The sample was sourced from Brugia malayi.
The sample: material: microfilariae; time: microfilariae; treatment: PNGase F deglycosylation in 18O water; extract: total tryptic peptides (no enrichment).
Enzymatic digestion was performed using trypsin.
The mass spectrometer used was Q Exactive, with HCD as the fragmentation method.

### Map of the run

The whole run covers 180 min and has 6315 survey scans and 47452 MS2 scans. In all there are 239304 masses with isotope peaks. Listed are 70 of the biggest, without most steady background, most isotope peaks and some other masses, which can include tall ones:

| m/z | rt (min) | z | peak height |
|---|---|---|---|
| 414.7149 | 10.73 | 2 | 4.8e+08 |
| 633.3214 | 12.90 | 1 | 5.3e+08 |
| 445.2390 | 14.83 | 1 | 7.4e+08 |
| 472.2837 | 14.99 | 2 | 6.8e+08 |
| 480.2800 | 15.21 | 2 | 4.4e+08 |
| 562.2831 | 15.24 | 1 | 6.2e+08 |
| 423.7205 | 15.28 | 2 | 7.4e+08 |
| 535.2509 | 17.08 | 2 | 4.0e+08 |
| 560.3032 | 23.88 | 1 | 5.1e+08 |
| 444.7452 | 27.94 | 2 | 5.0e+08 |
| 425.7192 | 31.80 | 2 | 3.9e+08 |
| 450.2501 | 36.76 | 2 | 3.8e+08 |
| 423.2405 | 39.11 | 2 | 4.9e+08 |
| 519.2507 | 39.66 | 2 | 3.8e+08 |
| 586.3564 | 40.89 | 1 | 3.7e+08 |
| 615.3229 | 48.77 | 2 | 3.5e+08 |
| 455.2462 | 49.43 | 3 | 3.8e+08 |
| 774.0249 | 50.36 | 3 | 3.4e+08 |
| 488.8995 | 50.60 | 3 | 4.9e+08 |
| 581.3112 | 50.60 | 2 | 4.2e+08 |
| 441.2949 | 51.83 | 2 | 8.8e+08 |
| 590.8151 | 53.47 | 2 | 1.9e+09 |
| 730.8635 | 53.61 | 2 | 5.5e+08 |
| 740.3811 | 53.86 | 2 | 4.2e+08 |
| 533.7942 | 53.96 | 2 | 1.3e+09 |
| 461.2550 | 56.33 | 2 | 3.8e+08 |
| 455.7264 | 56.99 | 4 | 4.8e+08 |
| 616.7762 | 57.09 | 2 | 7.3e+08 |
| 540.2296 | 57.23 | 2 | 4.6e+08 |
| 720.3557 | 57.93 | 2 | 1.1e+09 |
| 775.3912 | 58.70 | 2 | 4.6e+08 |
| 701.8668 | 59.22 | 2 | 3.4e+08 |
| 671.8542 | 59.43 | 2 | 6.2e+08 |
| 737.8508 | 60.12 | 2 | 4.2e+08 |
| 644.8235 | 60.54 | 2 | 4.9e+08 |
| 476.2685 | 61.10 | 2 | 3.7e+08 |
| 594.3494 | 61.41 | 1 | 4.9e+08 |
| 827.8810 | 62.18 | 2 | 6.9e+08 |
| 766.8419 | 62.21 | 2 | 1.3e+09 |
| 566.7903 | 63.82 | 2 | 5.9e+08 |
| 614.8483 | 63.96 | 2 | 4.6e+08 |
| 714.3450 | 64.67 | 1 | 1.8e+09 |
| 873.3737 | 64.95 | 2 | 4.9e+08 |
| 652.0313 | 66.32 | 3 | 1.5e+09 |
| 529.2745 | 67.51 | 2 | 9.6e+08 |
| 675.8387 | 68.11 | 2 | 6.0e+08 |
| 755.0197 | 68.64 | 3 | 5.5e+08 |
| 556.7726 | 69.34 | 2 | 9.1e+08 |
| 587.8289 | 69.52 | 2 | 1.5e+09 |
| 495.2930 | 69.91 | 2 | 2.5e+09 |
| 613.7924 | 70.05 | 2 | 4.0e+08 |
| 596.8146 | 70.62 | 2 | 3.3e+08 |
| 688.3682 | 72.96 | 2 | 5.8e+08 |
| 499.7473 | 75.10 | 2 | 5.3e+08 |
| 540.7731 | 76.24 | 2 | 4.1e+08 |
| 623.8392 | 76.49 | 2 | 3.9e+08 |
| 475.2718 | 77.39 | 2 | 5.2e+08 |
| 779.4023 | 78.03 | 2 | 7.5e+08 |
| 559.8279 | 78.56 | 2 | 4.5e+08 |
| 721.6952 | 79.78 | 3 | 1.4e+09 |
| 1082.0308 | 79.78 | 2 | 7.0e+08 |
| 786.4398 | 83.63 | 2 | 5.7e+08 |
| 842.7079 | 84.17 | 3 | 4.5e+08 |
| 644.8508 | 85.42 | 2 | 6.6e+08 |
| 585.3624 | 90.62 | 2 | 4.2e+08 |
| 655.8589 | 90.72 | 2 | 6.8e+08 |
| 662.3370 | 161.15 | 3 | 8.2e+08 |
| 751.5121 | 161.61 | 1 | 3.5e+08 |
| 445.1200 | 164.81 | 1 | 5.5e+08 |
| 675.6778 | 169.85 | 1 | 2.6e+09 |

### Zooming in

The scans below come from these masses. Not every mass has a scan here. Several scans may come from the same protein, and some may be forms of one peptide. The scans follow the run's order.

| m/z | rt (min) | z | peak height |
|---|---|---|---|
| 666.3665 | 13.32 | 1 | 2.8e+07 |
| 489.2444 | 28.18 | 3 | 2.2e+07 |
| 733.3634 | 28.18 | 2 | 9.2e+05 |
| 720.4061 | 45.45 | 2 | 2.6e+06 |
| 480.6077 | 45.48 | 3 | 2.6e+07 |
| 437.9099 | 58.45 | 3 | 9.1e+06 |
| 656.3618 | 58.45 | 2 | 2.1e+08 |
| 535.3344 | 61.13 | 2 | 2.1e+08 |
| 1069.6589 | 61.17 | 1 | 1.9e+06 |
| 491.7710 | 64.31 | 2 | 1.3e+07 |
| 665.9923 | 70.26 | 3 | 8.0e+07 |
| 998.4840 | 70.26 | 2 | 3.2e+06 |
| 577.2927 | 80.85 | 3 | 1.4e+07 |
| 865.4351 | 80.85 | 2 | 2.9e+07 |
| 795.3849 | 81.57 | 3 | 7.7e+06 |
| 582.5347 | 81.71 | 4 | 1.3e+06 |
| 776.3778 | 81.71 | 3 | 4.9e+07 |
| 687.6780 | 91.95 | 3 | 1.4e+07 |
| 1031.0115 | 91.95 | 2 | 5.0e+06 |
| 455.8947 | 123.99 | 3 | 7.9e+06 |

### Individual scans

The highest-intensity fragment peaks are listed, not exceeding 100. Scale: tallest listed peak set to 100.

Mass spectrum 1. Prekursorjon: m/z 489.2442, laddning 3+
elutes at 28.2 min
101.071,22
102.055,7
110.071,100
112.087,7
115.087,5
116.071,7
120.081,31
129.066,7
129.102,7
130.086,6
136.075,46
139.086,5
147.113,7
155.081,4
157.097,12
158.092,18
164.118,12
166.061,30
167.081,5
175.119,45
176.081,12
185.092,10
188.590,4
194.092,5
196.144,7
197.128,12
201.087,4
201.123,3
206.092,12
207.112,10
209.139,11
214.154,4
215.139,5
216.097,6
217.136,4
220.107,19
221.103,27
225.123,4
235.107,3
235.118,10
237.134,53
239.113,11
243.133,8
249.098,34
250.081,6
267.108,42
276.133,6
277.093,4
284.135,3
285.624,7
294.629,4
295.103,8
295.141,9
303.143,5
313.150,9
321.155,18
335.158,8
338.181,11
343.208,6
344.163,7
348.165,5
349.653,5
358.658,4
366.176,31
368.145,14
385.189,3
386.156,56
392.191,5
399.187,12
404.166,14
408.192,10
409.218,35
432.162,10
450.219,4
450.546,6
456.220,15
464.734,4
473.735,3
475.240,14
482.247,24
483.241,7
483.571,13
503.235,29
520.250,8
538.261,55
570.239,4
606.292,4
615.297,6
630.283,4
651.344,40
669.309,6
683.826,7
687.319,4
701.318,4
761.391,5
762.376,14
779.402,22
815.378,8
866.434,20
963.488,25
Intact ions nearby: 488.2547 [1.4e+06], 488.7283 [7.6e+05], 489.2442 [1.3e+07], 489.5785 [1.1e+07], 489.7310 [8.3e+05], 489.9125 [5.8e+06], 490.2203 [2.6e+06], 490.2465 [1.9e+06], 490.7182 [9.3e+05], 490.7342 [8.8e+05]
Hits:
  VHEHPSQIEAYR (prob. 99%)
Source protein: Bm8701 (Bm8701, A0A0H5S1Y9)
Peaks accounted for: 175.119 y(1), 338.181 y(2), 409.218 y(3), 538.261 y(4), 651.344 y(5), 779.402 y(6), 866.434 y(7), 963.488 y(8), 482.247 y(8)^2, 615.297 y(10)^2, 683.826 y(11)^2, 237.134 b(2), 366.176 b(3), 503.235 b(4), 687.319 b(6), 344.163 b(6)^2, 815.378 b(7), 408.192 b(7)^2, 464.734 b(8)^2, 158.092 y(1)-NH3, 321.155 y(2)-NH3, 392.191 y(3)-NH3, 520.250 y(4)-H2O, 761.391 y(6)-H2O, 762.376 y(6)-NH3, 473.735 y(8)-NH3^2, 606.292 y(10)-H2O^2, 348.165 b(3)-H2O, 669.309 b(6)-H2O, 335.158 b(6)-H2O^2, 399.187 b(7)-H2O^2, 456.220 b(8)-NH3^2, 209.139 a(2), 475.240 a(4), 483.241 prec-H2O^3, 483.571 prec-NH3^3, 157.097 internal PS-CO, 167.081 internal PS-H2O, 185.092 internal PS, 201.087 internal EA, 207.112 internal AY-CO, 215.139 internal IE-CO, 216.097 internal SQ, 225.123 internal IE-H2O, 235.107 internal AY, 235.118 internal HP, 239.113 internal HE-CO, 243.133 internal IE, 249.098 internal HE-H2O, 267.108 internal HE, 295.141 internal PSQ-H2O, 313.150 internal PSQ, 386.156 internal HEH-H2O, 404.166 internal HEH, 101.071 immonium Q, 102.055 immonium E, 110.071 immonium H, 112.087 immonium R-NH3, 136.075 immonium Y

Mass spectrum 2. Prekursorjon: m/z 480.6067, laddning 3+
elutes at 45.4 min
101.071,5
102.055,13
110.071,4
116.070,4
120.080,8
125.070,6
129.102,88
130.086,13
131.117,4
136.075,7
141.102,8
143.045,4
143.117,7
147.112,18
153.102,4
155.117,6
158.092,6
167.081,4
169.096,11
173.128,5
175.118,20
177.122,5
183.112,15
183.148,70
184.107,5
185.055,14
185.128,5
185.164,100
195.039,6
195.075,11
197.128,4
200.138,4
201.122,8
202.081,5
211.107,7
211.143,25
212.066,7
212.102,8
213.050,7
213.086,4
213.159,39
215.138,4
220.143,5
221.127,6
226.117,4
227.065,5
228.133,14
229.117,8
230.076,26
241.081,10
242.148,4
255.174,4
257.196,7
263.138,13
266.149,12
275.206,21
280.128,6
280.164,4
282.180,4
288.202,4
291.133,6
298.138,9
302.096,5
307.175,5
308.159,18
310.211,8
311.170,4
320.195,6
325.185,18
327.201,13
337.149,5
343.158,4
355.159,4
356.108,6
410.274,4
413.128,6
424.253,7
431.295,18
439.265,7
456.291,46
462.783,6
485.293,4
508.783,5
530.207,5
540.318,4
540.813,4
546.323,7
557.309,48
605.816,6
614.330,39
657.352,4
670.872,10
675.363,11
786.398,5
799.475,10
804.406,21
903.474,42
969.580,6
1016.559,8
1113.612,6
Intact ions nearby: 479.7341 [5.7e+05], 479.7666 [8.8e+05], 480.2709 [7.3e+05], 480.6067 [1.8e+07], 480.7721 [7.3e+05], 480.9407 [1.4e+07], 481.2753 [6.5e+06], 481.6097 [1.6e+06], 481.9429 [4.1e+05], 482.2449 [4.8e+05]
Hits:
  VLNPIVEEDGVKK (prob. 99%)
Source protein: Bm8701 (Bm8701, A0A0H5S1Y9)
Peaks accounted for: 147.112 y(1), 275.206 y(2), 431.295 y(4), 546.323 y(5), 675.363 y(6), 804.406 y(7), 903.474 y(8), 1016.559 y(9), 508.783 y(9)^2, 1113.612 y(10), 557.309 y(10)^2, 614.330 y(11)^2, 670.872 y(12)^2, 213.159 b(2), 327.201 b(3), 424.253 b(4), 129.102 y(1)-H2O, 130.086 y(1)-NH3, 257.196 y(2)-H2O, 657.352 y(6)-H2O, 786.398 y(7)-H2O, 605.816 y(11)-NH3^2, 185.164 a(2), 302.096 internal EDG, 310.211 internal PIV, 325.185 internal LNP, 102.055 immonium E

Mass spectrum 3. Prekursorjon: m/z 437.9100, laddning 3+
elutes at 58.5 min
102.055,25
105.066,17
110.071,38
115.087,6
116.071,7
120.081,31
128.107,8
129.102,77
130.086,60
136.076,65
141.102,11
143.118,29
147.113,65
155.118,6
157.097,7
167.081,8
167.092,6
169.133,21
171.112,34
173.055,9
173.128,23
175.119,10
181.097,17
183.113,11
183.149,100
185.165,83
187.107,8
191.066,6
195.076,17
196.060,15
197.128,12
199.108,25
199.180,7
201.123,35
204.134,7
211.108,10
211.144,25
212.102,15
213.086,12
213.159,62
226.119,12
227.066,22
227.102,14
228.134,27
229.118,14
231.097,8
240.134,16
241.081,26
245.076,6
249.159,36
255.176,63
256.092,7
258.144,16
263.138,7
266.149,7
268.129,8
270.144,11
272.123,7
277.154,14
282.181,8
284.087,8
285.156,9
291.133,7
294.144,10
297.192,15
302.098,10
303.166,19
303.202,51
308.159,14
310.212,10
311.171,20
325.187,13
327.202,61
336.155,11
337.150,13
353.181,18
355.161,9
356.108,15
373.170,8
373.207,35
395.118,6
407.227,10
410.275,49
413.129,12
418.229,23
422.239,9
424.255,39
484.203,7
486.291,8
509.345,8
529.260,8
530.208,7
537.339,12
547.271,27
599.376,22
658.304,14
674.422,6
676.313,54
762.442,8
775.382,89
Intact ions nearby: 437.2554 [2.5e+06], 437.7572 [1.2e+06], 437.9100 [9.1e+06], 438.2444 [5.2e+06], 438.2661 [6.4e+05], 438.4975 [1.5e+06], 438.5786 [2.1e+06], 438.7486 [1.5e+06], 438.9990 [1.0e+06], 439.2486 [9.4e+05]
Against scan 2, this peptide measures about 128.09 Da lighter. The peaks in common include scan 2's b(2), b(3), b(4) and y(1). Shifted by that mass: scan 2's y(4) to 303.202 (y(3) here), y(5) to 418.229 (y(4) here), y(6) to 547.271 (y(5) here), y(7) to 676.313 (y(6) here), y(8) to 775.382 (y(7) here).
Hits:
  VLNPIVEEDGVK (prob. 99%)
Source protein: Bm8701 (Bm8701, A0A0H5S1Y9)
Peaks accounted for: 147.113 y(1), 303.202 y(3), 418.229 y(4), 547.271 y(5), 676.313 y(6), 775.382 y(7), 213.159 b(2), 327.202 b(3), 424.255 b(4), 537.339 b(5), 129.102 y(1)-H2O, 130.086 y(1)-NH3, 529.260 y(5)-H2O, 658.304 y(6)-H2O, 407.227 b(4)-NH3, 185.165 a(2), 509.345 a(5), 272.123 internal DGV, 284.087 internal EDG-H2O, 302.098 internal EDG, 310.212 internal PIV, 325.187 internal LNP, 102.055 immonium E

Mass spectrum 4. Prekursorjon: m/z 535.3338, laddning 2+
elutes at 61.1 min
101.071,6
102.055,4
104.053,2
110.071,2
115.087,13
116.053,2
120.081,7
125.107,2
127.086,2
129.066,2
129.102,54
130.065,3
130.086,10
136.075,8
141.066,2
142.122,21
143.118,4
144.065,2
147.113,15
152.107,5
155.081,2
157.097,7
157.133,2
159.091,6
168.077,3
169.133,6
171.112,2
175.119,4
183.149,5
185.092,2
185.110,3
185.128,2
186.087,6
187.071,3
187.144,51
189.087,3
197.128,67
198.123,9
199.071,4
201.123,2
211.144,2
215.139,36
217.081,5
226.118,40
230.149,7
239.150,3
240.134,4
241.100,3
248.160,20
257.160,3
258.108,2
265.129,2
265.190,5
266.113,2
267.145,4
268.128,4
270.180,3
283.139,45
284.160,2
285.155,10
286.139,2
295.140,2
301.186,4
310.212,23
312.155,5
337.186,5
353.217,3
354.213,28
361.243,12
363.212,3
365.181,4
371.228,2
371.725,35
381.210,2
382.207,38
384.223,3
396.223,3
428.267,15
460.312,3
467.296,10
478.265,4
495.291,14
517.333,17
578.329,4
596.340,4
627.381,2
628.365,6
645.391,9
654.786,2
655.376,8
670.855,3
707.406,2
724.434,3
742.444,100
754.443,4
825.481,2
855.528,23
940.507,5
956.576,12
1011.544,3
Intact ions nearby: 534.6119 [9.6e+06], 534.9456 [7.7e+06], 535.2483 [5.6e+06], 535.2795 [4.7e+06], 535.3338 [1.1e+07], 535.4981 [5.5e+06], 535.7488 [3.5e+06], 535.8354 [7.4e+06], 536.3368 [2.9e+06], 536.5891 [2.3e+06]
Hits:
  ITLPQGVITK (prob. 99%)
Source protein: Bm8701 (Bm8701, A0A0H5S1Y9)
Peaks accounted for: 147.113 y(1), 248.160 y(2), 361.243 y(3), 460.312 y(4), 517.333 y(5), 645.391 y(6), 742.444 y(7), 371.725 y(7)^2, 855.528 y(8), 428.267 y(8)^2, 956.576 y(9), 215.139 b(2), 129.102 y(1)-H2O, 130.086 y(1)-NH3, 230.149 y(2)-H2O, 627.381 y(6)-H2O, 628.365 y(6)-NH3, 724.434 y(7)-H2O, 363.212 y(7)-NH3^2, 197.128 b(2)-H2O, 310.212 b(3)-H2O, 187.144 a(2), 157.097 internal GV, 183.149 internal LP-CO, 186.087 internal QG, 198.123 internal PQ-CO, 211.144 internal LP, 226.118 internal PQ, 270.180 internal GVI, 283.139 internal PQG, 285.155 internal QGV, 371.228 internal GVIT, 382.207 internal PQGV, 396.223 internal LPQG, 495.291 internal PQGVI, 596.340 internal PQGVIT, 101.071 immonium Q

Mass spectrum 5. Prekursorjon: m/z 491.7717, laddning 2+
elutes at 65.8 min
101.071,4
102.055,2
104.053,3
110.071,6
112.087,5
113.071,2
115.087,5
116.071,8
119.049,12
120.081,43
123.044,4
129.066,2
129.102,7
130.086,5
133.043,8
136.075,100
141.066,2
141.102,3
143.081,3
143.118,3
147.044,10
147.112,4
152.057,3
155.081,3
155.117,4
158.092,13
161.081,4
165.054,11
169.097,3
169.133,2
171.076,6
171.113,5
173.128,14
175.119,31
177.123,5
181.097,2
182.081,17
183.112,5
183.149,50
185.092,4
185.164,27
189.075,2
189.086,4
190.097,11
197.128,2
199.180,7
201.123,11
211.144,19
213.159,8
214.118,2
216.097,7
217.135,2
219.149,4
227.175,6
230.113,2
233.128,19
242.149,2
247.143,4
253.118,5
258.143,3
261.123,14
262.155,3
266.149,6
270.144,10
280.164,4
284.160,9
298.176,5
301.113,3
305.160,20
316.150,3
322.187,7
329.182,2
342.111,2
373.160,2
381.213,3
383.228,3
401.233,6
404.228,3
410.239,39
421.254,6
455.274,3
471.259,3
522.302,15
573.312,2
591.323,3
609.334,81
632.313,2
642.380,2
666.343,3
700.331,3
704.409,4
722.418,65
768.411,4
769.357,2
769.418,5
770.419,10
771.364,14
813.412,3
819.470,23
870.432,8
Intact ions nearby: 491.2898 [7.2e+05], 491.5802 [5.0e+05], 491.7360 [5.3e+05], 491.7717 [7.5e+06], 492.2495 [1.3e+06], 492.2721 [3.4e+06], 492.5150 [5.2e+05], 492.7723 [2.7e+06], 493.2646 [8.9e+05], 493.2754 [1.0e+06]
Hits:
  YPLSTVFR (prob. 99%)
Source protein: Bm8701 (Bm8701, A0A0H5S1Y9)
Peaks accounted for: 175.119 y(1), 322.187 y(2), 421.254 y(3), 522.302 y(4), 609.334 y(5), 722.418 y(6), 819.470 y(7), 410.239 y(7)^2, 261.123 b(2), 158.092 y(1)-NH3, 305.160 y(2)-NH3, 404.228 y(3)-NH3, 591.323 y(5)-H2O, 704.409 y(6)-H2O, 401.233 y(7)-H2O^2, 233.128 a(2), 171.076 internal ST-H2O, 173.128 internal LS-CO, 183.112 internal LS-H2O, 183.149 internal PL-CO, 189.086 internal ST, 201.123 internal LS, 211.144 internal PL, 219.149 internal VF-CO, 247.143 internal VF, 280.164 internal PLS-H2O, 298.176 internal PLS, 112.087 immonium R-NH3, 120.081 immonium F, 136.075 immonium Y

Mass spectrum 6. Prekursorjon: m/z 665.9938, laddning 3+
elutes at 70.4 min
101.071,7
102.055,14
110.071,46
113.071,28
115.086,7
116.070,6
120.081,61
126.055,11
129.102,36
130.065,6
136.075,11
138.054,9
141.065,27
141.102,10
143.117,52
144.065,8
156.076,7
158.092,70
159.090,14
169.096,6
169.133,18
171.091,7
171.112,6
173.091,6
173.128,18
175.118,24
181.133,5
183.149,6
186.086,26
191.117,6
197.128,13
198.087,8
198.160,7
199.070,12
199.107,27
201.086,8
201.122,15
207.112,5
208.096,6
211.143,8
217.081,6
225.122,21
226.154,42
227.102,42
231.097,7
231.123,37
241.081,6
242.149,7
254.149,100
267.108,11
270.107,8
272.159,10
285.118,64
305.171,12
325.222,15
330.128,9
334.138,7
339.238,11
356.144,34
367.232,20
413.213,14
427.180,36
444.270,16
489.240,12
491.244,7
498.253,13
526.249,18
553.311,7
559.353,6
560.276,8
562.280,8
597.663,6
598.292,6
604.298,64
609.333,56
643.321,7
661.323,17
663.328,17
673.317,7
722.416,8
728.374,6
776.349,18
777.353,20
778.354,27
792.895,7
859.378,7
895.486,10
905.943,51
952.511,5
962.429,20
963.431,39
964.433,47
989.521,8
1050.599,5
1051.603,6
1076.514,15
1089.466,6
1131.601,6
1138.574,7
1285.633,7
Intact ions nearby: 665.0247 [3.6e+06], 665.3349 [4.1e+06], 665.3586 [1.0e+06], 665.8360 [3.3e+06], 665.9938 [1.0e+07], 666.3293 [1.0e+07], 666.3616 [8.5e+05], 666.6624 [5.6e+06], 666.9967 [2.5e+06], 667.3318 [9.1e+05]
Hits:
  NAPEEAVFADTEIPVKHE (prob. 99%)
Source protein: Bm8701 (Bm8701, A0A0H5S1Y9)
Peaks accounted for: 285.118 y(2), 413.213 y(3), 207.112 y(3)^2, 609.333 y(5), 305.171 y(5)^2, 722.416 y(6), 952.511 y(8), 1138.574 y(10), 1285.633 y(11), 643.321 y(11)^2, 728.374 y(13)^2, 792.895 y(14)^2, 905.943 y(16)^2, 604.298 y(16)^3, 186.086 b(2), 267.108 y(2)-H2O, 158.092 a(2), 325.222 internal PVK, 330.128 internal EEA, 334.138 internal FAD, 356.144 internal PEE, 427.180 internal APEE, 526.249 internal PEEAV, 673.317 internal PEEAVF, 102.055 immonium E, 110.071 immonium H, 120.081 immonium F

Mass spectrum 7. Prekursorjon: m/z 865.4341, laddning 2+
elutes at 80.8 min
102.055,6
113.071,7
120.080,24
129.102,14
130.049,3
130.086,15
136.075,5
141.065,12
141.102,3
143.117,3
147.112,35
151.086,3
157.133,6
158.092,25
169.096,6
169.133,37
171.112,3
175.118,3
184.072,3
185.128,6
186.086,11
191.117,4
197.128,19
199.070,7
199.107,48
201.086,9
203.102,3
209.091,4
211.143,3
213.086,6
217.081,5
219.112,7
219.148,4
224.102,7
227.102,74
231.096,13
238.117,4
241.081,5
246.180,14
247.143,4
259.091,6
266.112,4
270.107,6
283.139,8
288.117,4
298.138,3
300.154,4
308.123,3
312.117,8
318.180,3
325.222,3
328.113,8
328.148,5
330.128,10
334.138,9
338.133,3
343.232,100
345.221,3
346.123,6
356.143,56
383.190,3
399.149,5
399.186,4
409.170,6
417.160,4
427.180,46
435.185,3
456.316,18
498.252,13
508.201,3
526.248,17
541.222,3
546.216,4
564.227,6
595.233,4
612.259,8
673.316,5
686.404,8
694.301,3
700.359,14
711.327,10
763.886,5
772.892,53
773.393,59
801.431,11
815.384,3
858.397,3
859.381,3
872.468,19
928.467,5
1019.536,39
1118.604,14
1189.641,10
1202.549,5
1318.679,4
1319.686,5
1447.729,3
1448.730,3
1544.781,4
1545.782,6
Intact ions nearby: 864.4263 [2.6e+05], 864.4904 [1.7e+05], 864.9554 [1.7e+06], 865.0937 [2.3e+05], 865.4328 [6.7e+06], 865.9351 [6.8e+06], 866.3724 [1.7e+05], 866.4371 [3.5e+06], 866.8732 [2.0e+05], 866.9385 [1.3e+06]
Relative to scan 6, this peptide measures about 266.11 Da lighter. Shared peaks include that scan's b(2). Shifted by that mass: that scan's y(3) to 147.112 (y(1) here), y(5) to 343.232 (y(3) here), y(6) to 456.316 (y(4) here), y(8) to 686.404 (y(6) here), y(10) to 872.468 (y(8) here).
Hits:
  NAPEEAVFADTEIPVK (prob. 99%)
Source protein: Bm8701 (Bm8701, A0A0H5S1Y9)
Peaks accounted for: 147.112 y(1), 246.180 y(2), 343.232 y(3), 456.316 y(4), 686.404 y(6), 801.431 y(7), 872.468 y(8), 1019.536 y(9), 1118.604 y(10), 1189.641 y(11), 1318.679 y(12), 1447.729 y(13), 1544.781 y(14), 772.892 y(14)^2, 186.086 b(2), 283.139 b(3), 541.222 b(5), 612.259 b(6), 711.327 b(7), 858.397 b(8), 129.102 y(1)-H2O, 130.086 y(1)-NH3, 325.222 y(3)-H2O, 763.886 y(14)-H2O^2, 266.112 b(3)-NH3, 595.233 b(6)-NH3, 694.301 b(7)-NH3, 158.092 a(2), 270.107 internal ADT-H2O, 288.117 internal ADT, 298.138 internal APE, 300.154 internal EAV, 312.117 internal EEA-H2O, 318.180 internal AVF, 328.113 internal DTE-H2O, 330.128 internal EEA, 334.138 internal FAD, 338.133 internal PEE-H2O, 346.123 internal DTE, 356.143 internal PEE, 417.160 internal ADTE, 427.180 internal APEE, 435.185 internal FADT, 526.248 internal PEEAV, 673.316 internal PEEAVF, 102.055 immonium E, 120.080 immonium F, 773.393 y(14)^2 iso1, 1319.686 y(12) iso1, 1448.730 y(13) iso1, 1545.782 y(14) iso1

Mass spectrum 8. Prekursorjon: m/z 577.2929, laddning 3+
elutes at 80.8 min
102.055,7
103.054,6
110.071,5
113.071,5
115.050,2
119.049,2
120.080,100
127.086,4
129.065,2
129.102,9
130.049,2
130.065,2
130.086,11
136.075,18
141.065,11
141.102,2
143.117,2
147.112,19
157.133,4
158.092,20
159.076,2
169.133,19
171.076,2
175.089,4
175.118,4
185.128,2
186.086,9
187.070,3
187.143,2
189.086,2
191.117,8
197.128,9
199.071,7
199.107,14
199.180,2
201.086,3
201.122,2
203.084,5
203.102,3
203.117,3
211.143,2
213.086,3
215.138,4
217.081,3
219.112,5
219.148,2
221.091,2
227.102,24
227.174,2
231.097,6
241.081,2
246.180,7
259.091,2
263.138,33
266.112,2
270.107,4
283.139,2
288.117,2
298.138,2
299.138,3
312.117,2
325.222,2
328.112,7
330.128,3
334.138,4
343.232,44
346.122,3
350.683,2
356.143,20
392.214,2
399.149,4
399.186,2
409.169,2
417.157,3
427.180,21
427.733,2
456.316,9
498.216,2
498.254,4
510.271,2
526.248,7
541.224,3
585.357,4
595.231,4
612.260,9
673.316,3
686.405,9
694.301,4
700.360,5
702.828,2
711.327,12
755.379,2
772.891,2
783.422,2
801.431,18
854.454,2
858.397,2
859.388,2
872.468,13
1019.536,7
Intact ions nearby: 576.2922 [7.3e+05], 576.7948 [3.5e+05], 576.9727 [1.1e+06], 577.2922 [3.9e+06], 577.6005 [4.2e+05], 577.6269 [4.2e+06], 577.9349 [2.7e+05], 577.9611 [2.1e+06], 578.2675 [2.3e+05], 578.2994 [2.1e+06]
The same neutral mass as scan 7, in a different charge state and at about the same time. Shared peaks include that scan's y(2), y(3), y(4), y(6), y(7), y(8), y(9) and y(14)^2.
Hits:
  NAPEEAVFADTEIPVK (prob. 99%)
Source protein: Bm8701 (Bm8701, A0A0H5S1Y9)
Peaks accounted for: 147.112 y(1), 246.180 y(2), 343.232 y(3), 456.316 y(4), 585.357 y(5), 686.405 y(6), 801.431 y(7), 872.468 y(8), 1019.536 y(9), 510.271 y(9)^2, 772.891 y(14)^2, 186.086 b(2), 283.139 b(3), 541.224 b(5), 612.260 b(6), 711.327 b(7), 858.397 b(8), 129.102 y(1)-H2O, 130.086 y(1)-NH3, 325.222 y(3)-H2O, 783.422 y(7)-H2O, 392.214 y(7)-H2O^2, 854.454 y(8)-H2O, 427.733 y(8)-H2O^2, 266.112 b(3)-NH3, 595.231 b(6)-NH3, 694.301 b(7)-NH3, 158.092 a(2), 159.076 internal AD-CO, 169.133 internal PV-CO, 187.070 internal AD, 189.086 internal DT-CO, 191.117 internal FA-CO, 197.128 internal PV, 199.071 internal DT-H2O, 199.107 internal PE-CO, 201.086 internal EA, 203.102 internal TE-CO, 211.143 internal IP, 213.086 internal TE-H2O, 217.081 internal DT, 219.112 internal FA, 227.102 internal PE, 231.097 internal TE, 241.081 internal EE-H2O, 259.091 internal EE, 270.107 internal ADT-H2O, 288.117 internal ADT, 298.138 internal APE, 312.117 internal EEA-H2O, 328.112 internal DTE-H2O, 330.128 internal EEA, 334.138 internal FAD, 346.122 internal DTE, 356.143 internal PEE, 417.157 internal ADTE, 427.180 internal APEE, 526.248 internal PEEAV, 673.316 internal PEEAVF, 102.055 immonium E, 120.080 immonium F

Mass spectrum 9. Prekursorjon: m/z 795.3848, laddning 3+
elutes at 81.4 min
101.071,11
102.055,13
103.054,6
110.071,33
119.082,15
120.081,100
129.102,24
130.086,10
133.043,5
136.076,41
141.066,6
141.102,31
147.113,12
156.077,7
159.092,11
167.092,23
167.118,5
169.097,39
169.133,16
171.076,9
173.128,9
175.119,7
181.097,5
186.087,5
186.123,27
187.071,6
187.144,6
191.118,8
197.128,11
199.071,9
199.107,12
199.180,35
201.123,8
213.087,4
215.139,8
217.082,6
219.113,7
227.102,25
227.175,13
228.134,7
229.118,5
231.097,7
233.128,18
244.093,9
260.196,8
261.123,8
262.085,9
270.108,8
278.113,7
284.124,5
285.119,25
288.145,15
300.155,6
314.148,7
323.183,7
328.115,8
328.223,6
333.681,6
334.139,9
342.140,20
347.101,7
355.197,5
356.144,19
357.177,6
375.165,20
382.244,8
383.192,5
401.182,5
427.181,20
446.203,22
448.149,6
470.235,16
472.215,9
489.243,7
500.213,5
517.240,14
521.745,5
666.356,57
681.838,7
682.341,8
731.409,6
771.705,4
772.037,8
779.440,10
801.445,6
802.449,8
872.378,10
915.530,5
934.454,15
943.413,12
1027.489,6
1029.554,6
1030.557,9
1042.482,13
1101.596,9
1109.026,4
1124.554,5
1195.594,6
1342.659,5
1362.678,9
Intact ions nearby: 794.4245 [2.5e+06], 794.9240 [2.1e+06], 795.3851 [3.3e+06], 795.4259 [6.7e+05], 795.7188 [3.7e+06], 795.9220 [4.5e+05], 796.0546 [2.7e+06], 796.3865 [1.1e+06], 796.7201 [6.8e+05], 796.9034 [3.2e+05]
Hits:
  APYNAPEEAVFADTEIPVKH(+57.02)E (prob. 45%)
  APYNAPEEAVFADTEIPVK(+57.02)HE (prob. 15%)
  APYNAPEEAVFADTEIPVKHE(+57.02) (prob. 10%)
The site of the modification is ambiguous.
Source protein: Bm8701 (Bm8701, A0A0H5S1Y9), if the peptide is right
Fragments explained for the first candidate: 342.140 y(2), 470.235 y(3), 666.356 y(5), 333.681 y(5)^2, 779.440 y(6), 1124.554 y(9), 1195.594 y(10), 1342.659 y(11), 934.454 y(16)^2, 771.705 y(20)^3, 169.097 b(2), 446.203 b(4), 517.240 b(5), 872.378 b(8), 943.413 b(9), 1042.482 b(10), 314.148 b(3)-H2O, 500.213 b(5)-NH3, 141.102 a(2), 489.243 a(5), 300.155 internal EAV, 334.139 internal FAD, 356.144 internal PEE, 375.165 internal PYN, 427.181 internal APEE, 102.055 immonium E, 110.071 immonium H, 120.081 immonium F, 136.076 immonium Y, 772.037 y(20)^3 iso1

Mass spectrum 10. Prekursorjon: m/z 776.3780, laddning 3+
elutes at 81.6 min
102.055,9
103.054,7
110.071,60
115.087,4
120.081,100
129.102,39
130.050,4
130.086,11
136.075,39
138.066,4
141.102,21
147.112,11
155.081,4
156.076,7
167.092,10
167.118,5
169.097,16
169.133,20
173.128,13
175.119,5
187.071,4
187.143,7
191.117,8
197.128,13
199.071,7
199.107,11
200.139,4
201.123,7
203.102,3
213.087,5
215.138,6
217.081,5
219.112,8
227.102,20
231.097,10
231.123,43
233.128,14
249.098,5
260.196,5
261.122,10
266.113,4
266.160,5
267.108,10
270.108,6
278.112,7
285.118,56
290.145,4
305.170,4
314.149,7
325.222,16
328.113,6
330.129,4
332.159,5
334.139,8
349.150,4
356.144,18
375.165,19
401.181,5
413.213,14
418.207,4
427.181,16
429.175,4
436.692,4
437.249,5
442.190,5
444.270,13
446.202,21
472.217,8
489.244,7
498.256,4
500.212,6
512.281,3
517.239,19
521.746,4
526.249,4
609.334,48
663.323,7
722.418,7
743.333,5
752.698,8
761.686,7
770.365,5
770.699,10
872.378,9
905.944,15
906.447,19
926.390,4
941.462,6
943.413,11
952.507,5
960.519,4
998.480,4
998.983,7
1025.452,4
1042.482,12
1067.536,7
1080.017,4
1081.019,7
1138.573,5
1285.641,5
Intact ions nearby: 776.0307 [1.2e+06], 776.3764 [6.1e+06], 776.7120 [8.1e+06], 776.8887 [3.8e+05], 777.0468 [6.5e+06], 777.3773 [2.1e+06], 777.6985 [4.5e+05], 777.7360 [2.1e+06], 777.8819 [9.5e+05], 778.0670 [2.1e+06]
Relative to scan 6, the neutral mass is about 331.15 Da heavier. Recurring here: scan 6's y(3), y(5), y(5)^2, y(6), y(8), y(10), y(11) and y(16)^2. Moved by the same mass: that scan's b(2) to 517.239 (b(5) here).
Hits:
  APYNAPEEAVFADTEIPVKHE (prob. 99%)
Source protein: Bm8701 (Bm8701, A0A0H5S1Y9)
Peaks accounted for: 285.118 y(2), 413.213 y(3), 512.281 y(4), 609.334 y(5), 305.170 y(5)^2, 722.418 y(6), 952.507 y(8), 1067.536 y(9), 1138.573 y(10), 1285.641 y(11), 905.944 y(16)^2, 941.462 y(17)^2, 998.480 y(18)^2, 1080.017 y(19)^2, 752.698 y(20)^3, 169.097 b(2), 332.159 b(3), 446.202 b(4), 517.239 b(5), 743.333 b(7), 872.378 b(8), 943.413 b(9), 1042.482 b(10), 130.050 y(1)-H2O, 267.108 y(2)-H2O, 314.149 b(3)-H2O, 429.175 b(4)-NH3, 500.212 b(5)-NH3, 926.390 b(9)-NH3, 1025.452 b(10)-NH3, 141.102 a(2), 418.207 a(4), 489.244 a(5), 770.365 prec-H2O^3, 770.699 prec-NH3^3, 169.133 internal PV-CO, 187.071 internal AD, 191.117 internal FA-CO, 197.128 internal PV, 199.071 internal DT-H2O, 199.107 internal PE-CO, 203.102 internal TE-CO, 213.087 internal TE-H2O, 217.081 internal DT, 219.112 internal FA, 227.102 internal PE, 231.097 internal TE, 233.128 internal PY-CO, 261.122 internal PY, 266.160 internal KH, 278.112 internal YN, 325.222 internal PVK, 330.129 internal EEA, 334.139 internal FAD, 349.150 internal YNA, 356.144 internal PEE, 375.165 internal PYN, 427.181 internal APEE, 526.249 internal PEEAV, 102.055 immonium E, 110.071 immonium H, 120.081 immonium F, 136.075 immonium Y, 906.447 y(16)^2 iso1, 998.983 y(18)^2 iso1

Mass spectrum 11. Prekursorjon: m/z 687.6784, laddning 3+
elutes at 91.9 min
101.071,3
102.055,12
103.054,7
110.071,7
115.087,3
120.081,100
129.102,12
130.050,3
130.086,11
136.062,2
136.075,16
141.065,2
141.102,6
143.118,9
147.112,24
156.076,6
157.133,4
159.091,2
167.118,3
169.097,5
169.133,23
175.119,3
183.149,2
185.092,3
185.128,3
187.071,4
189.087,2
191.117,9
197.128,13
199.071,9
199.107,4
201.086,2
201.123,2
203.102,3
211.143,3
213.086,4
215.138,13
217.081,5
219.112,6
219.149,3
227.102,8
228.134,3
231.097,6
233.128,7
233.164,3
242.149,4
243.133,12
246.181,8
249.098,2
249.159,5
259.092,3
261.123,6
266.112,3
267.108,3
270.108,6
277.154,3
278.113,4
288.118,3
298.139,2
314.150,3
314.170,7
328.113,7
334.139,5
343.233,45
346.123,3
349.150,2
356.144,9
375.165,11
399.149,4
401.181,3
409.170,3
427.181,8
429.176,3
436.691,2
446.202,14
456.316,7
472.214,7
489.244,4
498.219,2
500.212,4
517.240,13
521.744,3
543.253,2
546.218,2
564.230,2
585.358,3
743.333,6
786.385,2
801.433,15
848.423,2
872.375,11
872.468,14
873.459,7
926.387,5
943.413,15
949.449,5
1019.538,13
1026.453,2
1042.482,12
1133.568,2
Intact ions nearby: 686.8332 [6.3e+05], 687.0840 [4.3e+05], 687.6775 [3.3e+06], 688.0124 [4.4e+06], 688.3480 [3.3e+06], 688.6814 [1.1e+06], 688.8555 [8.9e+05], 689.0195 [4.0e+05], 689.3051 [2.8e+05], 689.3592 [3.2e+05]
Compared with scan 10, the neutral mass is about 266.10 Da lighter. Recurring here: scan 10's b(2), b(4), b(5), b(7), b(8), b(9) and b(10). Moved by the same mass: scan 10's y(3) to 147.112 (y(1) here), y(4) to 246.181 (y(2) here), y(5) to 343.233 (y(3) here), y(6) to 456.316 (y(4) here), y(9) to 801.433 (y(7) here).
Hits:
  APYNAPEEAVFADTEIPVK (prob. 99%)
Source protein: Bm8701 (Bm8701, A0A0H5S1Y9)
Peaks accounted for: 147.112 y(1), 246.181 y(2), 343.233 y(3), 456.316 y(4), 585.358 y(5), 801.433 y(7), 872.468 y(8), 1019.538 y(9), 169.097 b(2), 446.202 b(4), 517.240 b(5), 743.333 b(7), 872.375 b(8), 943.413 b(9), 1042.482 b(10), 129.102 y(1)-H2O, 130.086 y(1)-NH3, 314.150 b(3)-H2O, 429.176 b(4)-NH3, 500.212 b(5)-NH3, 926.387 b(9)-NH3, 141.102 a(2), 489.244 a(5), 169.133 internal PV-CO, 183.149 internal IP-CO, 187.071 internal AD, 189.087 internal DT-CO, 191.117 internal FA-CO, 197.128 internal PV, 199.071 internal DT-H2O, 199.107 internal PE-CO, 201.086 internal EA, 203.102 internal TE-CO, 211.143 internal IP, 213.086 internal TE-H2O, 215.138 internal EI-CO, 217.081 internal DT, 219.112 internal FA, 227.102 internal PE, 231.097 internal TE, 233.128 internal PY-CO, 243.133 internal EI, 259.092 internal EE, 261.123 internal PY, 270.108 internal ADT-H2O, 278.113 internal YN, 288.118 internal ADT, 298.139 internal APE, 328.113 internal DTE-H2O, 334.139 internal FAD, 346.123 internal DTE, 349.150 internal YNA, 356.144 internal PEE, 375.165 internal PYN, 427.181 internal APEE, 543.253 internal PYNAP, 102.055 immonium E, 120.081 immonium F, 136.075 immonium Y

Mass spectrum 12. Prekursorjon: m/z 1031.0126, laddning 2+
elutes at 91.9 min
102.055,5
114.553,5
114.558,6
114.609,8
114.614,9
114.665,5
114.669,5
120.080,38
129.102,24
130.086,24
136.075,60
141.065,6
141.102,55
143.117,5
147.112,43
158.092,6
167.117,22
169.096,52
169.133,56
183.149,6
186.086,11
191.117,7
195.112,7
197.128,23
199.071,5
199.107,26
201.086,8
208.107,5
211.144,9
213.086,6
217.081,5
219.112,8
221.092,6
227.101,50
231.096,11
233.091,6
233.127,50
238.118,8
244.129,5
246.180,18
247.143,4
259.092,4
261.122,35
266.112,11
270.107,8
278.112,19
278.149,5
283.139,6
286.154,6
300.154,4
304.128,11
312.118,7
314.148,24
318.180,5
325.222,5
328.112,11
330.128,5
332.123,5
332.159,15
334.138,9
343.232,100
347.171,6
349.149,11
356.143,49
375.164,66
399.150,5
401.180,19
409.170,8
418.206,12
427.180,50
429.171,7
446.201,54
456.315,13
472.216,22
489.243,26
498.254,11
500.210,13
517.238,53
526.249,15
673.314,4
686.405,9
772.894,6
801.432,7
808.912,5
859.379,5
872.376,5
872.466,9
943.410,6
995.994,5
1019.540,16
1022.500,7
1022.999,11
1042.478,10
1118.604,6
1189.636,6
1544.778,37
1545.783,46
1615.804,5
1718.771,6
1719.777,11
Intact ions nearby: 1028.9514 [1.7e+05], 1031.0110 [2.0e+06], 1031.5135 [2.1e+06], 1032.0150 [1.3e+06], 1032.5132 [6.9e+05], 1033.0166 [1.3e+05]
Same neutral mass as scan 11, at another charge and at about the same time. Shared peaks include that scan's b(10), y(1), y(2), y(3), y(4), y(7), y(8) and y(9).
Hits:
  APYNAPEEAVFADTEIPVK (prob. 99%)
Source protein: Bm8701 (Bm8701, A0A0H5S1Y9)
Peaks accounted for: 147.112 y(1), 246.180 y(2), 343.232 y(3), 456.315 y(4), 686.405 y(6), 801.432 y(7), 872.466 y(8), 1019.540 y(9), 1118.604 y(10), 1189.636 y(11), 1544.778 y(14), 772.894 y(14)^2, 1615.804 y(15), 169.096 b(2), 332.159 b(3), 446.201 b(4), 517.238 b(5), 872.376 b(8), 943.410 b(9), 1042.478 b(10), 1718.771 b(16), 129.102 y(1)-H2O, 130.086 y(1)-NH3, 325.222 y(3)-H2O, 314.148 b(3)-H2O, 429.171 b(4)-NH3, 500.210 b(5)-NH3, 141.102 a(2), 418.206 a(4), 489.243 a(5), 1022.500 prec-NH3^2, 158.092 internal NA-CO, 169.133 internal PV-CO, 183.149 internal IP-CO, 186.086 internal NA, 191.117 internal FA-CO, 197.128 internal PV, 199.071 internal DT-H2O, 199.107 internal PE-CO, 201.086 internal EA, 211.144 internal IP, 213.086 internal TE-H2O, 217.081 internal DT, 219.112 internal FA, 227.101 internal PE, 231.096 internal TE, 233.127 internal PY-CO, 247.143 internal VF, 259.092 internal EE, 261.122 internal PY, 278.112 internal YN, 283.139 internal NAP, 300.154 internal EAV, 312.118 internal EEA-H2O, 318.180 internal AVF, 330.128 internal EEA, 334.138 internal FAD, 349.149 internal YNA, 356.143 internal PEE, 375.164 internal PYN, 427.180 internal APEE, 526.249 internal PEEAV, 673.314 internal PEEAVF, 102.055 immonium E, 120.080 immonium F, 136.075 immonium Y, 1022.999 prec-NH3^2 iso1, 1545.783 y(14) iso1, 1719.777 b(16) iso1

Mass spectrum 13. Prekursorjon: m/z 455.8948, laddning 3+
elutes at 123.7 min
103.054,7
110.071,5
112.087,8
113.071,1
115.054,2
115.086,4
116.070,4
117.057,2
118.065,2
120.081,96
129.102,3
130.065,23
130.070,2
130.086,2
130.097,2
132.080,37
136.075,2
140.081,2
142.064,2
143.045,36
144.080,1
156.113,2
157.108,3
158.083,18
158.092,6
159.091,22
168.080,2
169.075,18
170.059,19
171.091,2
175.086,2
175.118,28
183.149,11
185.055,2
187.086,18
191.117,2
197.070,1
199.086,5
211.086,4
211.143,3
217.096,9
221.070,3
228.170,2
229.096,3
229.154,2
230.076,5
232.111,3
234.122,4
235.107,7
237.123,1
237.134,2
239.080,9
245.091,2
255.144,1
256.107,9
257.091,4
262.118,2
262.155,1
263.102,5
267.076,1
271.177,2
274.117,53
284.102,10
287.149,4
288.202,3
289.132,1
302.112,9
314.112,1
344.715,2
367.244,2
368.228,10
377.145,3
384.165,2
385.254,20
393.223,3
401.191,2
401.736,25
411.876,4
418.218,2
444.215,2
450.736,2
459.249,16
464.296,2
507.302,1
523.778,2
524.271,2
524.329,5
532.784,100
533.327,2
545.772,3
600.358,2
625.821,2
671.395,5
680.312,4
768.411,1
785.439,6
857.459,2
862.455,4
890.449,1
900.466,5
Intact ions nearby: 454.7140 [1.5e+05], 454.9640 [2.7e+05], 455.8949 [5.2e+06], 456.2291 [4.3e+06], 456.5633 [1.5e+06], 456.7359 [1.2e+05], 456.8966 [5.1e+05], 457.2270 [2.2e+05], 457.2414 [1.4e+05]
Hits:
  DWFDNFRPIR (prob. 99%)
Source protein: Bm8701 (Bm8701, A0A0H5S1Y9)
Peaks accounted for: 175.118 y(1), 288.202 y(2), 385.254 y(3), 344.715 y(5)^2, 401.736 y(6)^2, 459.249 y(7)^2, 532.784 y(8)^2, 625.821 y(9)^2, 302.112 b(2), 157.108 y(1)-H2O, 158.092 y(1)-NH3, 367.244 y(3)-H2O, 368.228 y(3)-NH3, 524.329 y(4)-NH3, 671.395 y(5)-NH3, 785.439 y(6)-NH3, 393.223 y(6)-NH3^2, 900.466 y(7)-NH3, 450.736 y(7)-NH3^2, 523.778 y(8)-H2O^2, 524.271 y(8)-NH3^2, 284.102 b(2)-H2O, 274.117 a(2), 183.149 internal PI-CO, 211.143 internal PI, 230.076 internal DN, 234.122 internal NF-CO, 235.107 internal FD-CO, 262.118 internal NF, 263.102 internal FD, 377.145 internal FDN, 418.218 internal NFR, 112.087 immonium R-NH3, 120.081 immonium F, 159.091 immonium W

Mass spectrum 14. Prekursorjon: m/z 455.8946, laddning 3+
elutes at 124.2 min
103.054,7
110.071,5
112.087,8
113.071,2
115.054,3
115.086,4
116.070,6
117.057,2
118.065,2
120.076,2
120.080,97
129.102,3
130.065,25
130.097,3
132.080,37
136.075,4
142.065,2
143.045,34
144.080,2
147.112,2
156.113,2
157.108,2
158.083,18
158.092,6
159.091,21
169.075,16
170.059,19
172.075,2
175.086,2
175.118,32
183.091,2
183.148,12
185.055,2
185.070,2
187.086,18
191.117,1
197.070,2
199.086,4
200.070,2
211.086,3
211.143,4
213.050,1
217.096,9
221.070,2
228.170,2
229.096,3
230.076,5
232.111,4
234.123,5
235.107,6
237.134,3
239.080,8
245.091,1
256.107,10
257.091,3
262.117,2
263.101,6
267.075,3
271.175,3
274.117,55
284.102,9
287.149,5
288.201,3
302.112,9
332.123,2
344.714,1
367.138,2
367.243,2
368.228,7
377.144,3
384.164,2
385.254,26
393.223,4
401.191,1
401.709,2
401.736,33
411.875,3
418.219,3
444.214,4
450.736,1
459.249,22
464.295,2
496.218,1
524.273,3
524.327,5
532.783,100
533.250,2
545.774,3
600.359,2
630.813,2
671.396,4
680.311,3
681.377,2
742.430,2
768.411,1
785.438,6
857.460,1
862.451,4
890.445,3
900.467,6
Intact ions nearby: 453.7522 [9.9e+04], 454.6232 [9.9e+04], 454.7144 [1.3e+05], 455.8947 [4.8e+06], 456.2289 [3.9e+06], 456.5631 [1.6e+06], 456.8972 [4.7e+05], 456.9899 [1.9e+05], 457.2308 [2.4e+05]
Same precursor as scan 13. Recurring here: scan 13's b(2), y(1), y(2), y(3), y(5)^2, y(6)^2, y(7)^2 and y(8)^2.
Hits:
  DWFDNFRPIR (prob. 99%)
Source protein: Bm8701 (Bm8701, A0A0H5S1Y9)
Peaks accounted for: 175.118 y(1), 288.201 y(2), 385.254 y(3), 344.714 y(5)^2, 401.736 y(6)^2, 459.249 y(7)^2, 532.783 y(8)^2, 302.112 b(2), 157.108 y(1)-H2O, 158.092 y(1)-NH3, 271.175 y(2)-NH3, 367.243 y(3)-H2O, 368.228 y(3)-NH3, 524.327 y(4)-NH3, 671.396 y(5)-NH3, 785.438 y(6)-NH3, 393.223 y(6)-NH3^2, 900.467 y(7)-NH3, 450.736 y(7)-NH3^2, 524.273 y(8)-NH3^2, 284.102 b(2)-H2O, 274.117 a(2), 183.148 internal PI-CO, 211.143 internal PI, 230.076 internal DN, 234.123 internal NF-CO, 235.107 internal FD-CO, 262.117 internal NF, 263.101 internal FD, 377.144 internal FDN, 418.219 internal NFR, 112.087 immonium R-NH3, 120.080 immonium F, 159.091 immonium W

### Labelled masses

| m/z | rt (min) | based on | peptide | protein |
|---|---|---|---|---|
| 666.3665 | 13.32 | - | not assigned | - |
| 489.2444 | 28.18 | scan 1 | VHEHPSQIEAYR | Bm8701 (A0A0H5S1Y9) |
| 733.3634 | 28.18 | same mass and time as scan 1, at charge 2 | VHEHPSQIEAYR | Bm8701 (A0A0H5S1Y9) |
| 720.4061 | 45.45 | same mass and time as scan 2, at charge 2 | VLNPIVEEDGVKK | Bm8701 (A0A0H5S1Y9) |
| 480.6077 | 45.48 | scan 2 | VLNPIVEEDGVKK | Bm8701 (A0A0H5S1Y9) |
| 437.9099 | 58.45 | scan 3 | VLNPIVEEDGVK | Bm8701 (A0A0H5S1Y9) |
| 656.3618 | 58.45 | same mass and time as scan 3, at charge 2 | VLNPIVEEDGVK | Bm8701 (A0A0H5S1Y9) |
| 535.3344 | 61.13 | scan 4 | ITLPQGVITK | Bm8701 (A0A0H5S1Y9) |
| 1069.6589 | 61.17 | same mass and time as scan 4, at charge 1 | ITLPQGVITK | Bm8701 (A0A0H5S1Y9) |
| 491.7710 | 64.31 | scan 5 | YPLSTVFR | Bm8701 (A0A0H5S1Y9) |
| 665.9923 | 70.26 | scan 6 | NAPEEAVFADTEIPVKHE | Bm8701 (A0A0H5S1Y9) |
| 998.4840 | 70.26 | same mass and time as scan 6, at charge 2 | NAPEEAVFADTEIPVKHE | Bm8701 (A0A0H5S1Y9) |
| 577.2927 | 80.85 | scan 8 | NAPEEAVFADTEIPVK | Bm8701 (A0A0H5S1Y9) |
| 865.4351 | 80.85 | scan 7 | NAPEEAVFADTEIPVK | Bm8701 (A0A0H5S1Y9) |
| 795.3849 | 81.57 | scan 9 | APYNAPEEAVFADTEIPVKH(+57.02)E (only a guess) | Bm8701 (A0A0H5S1Y9), if the peptide is right |
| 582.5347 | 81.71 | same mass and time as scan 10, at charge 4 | APYNAPEEAVFADTEIPVKHE | Bm8701 (A0A0H5S1Y9) |
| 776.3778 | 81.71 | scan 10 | APYNAPEEAVFADTEIPVKHE | Bm8701 (A0A0H5S1Y9) |
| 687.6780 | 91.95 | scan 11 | APYNAPEEAVFADTEIPVK | Bm8701 (A0A0H5S1Y9) |
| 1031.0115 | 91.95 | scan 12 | APYNAPEEAVFADTEIPVK | Bm8701 (A0A0H5S1Y9) |
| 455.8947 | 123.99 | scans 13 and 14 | DWFDNFRPIR | Bm8701 (A0A0H5S1Y9) |

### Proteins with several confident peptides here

- Scans 1, 2, 3, 4, 5, 6, 7, 8, 10, 11, 12, 13 and 14: 10 peptides of Bm8701 (Bm8701, A0A0H5S1Y9). These scans cover residues 35-42, 64-98, 143-152 and 168-188 of its 188 residues. Scan 9 may belong here too.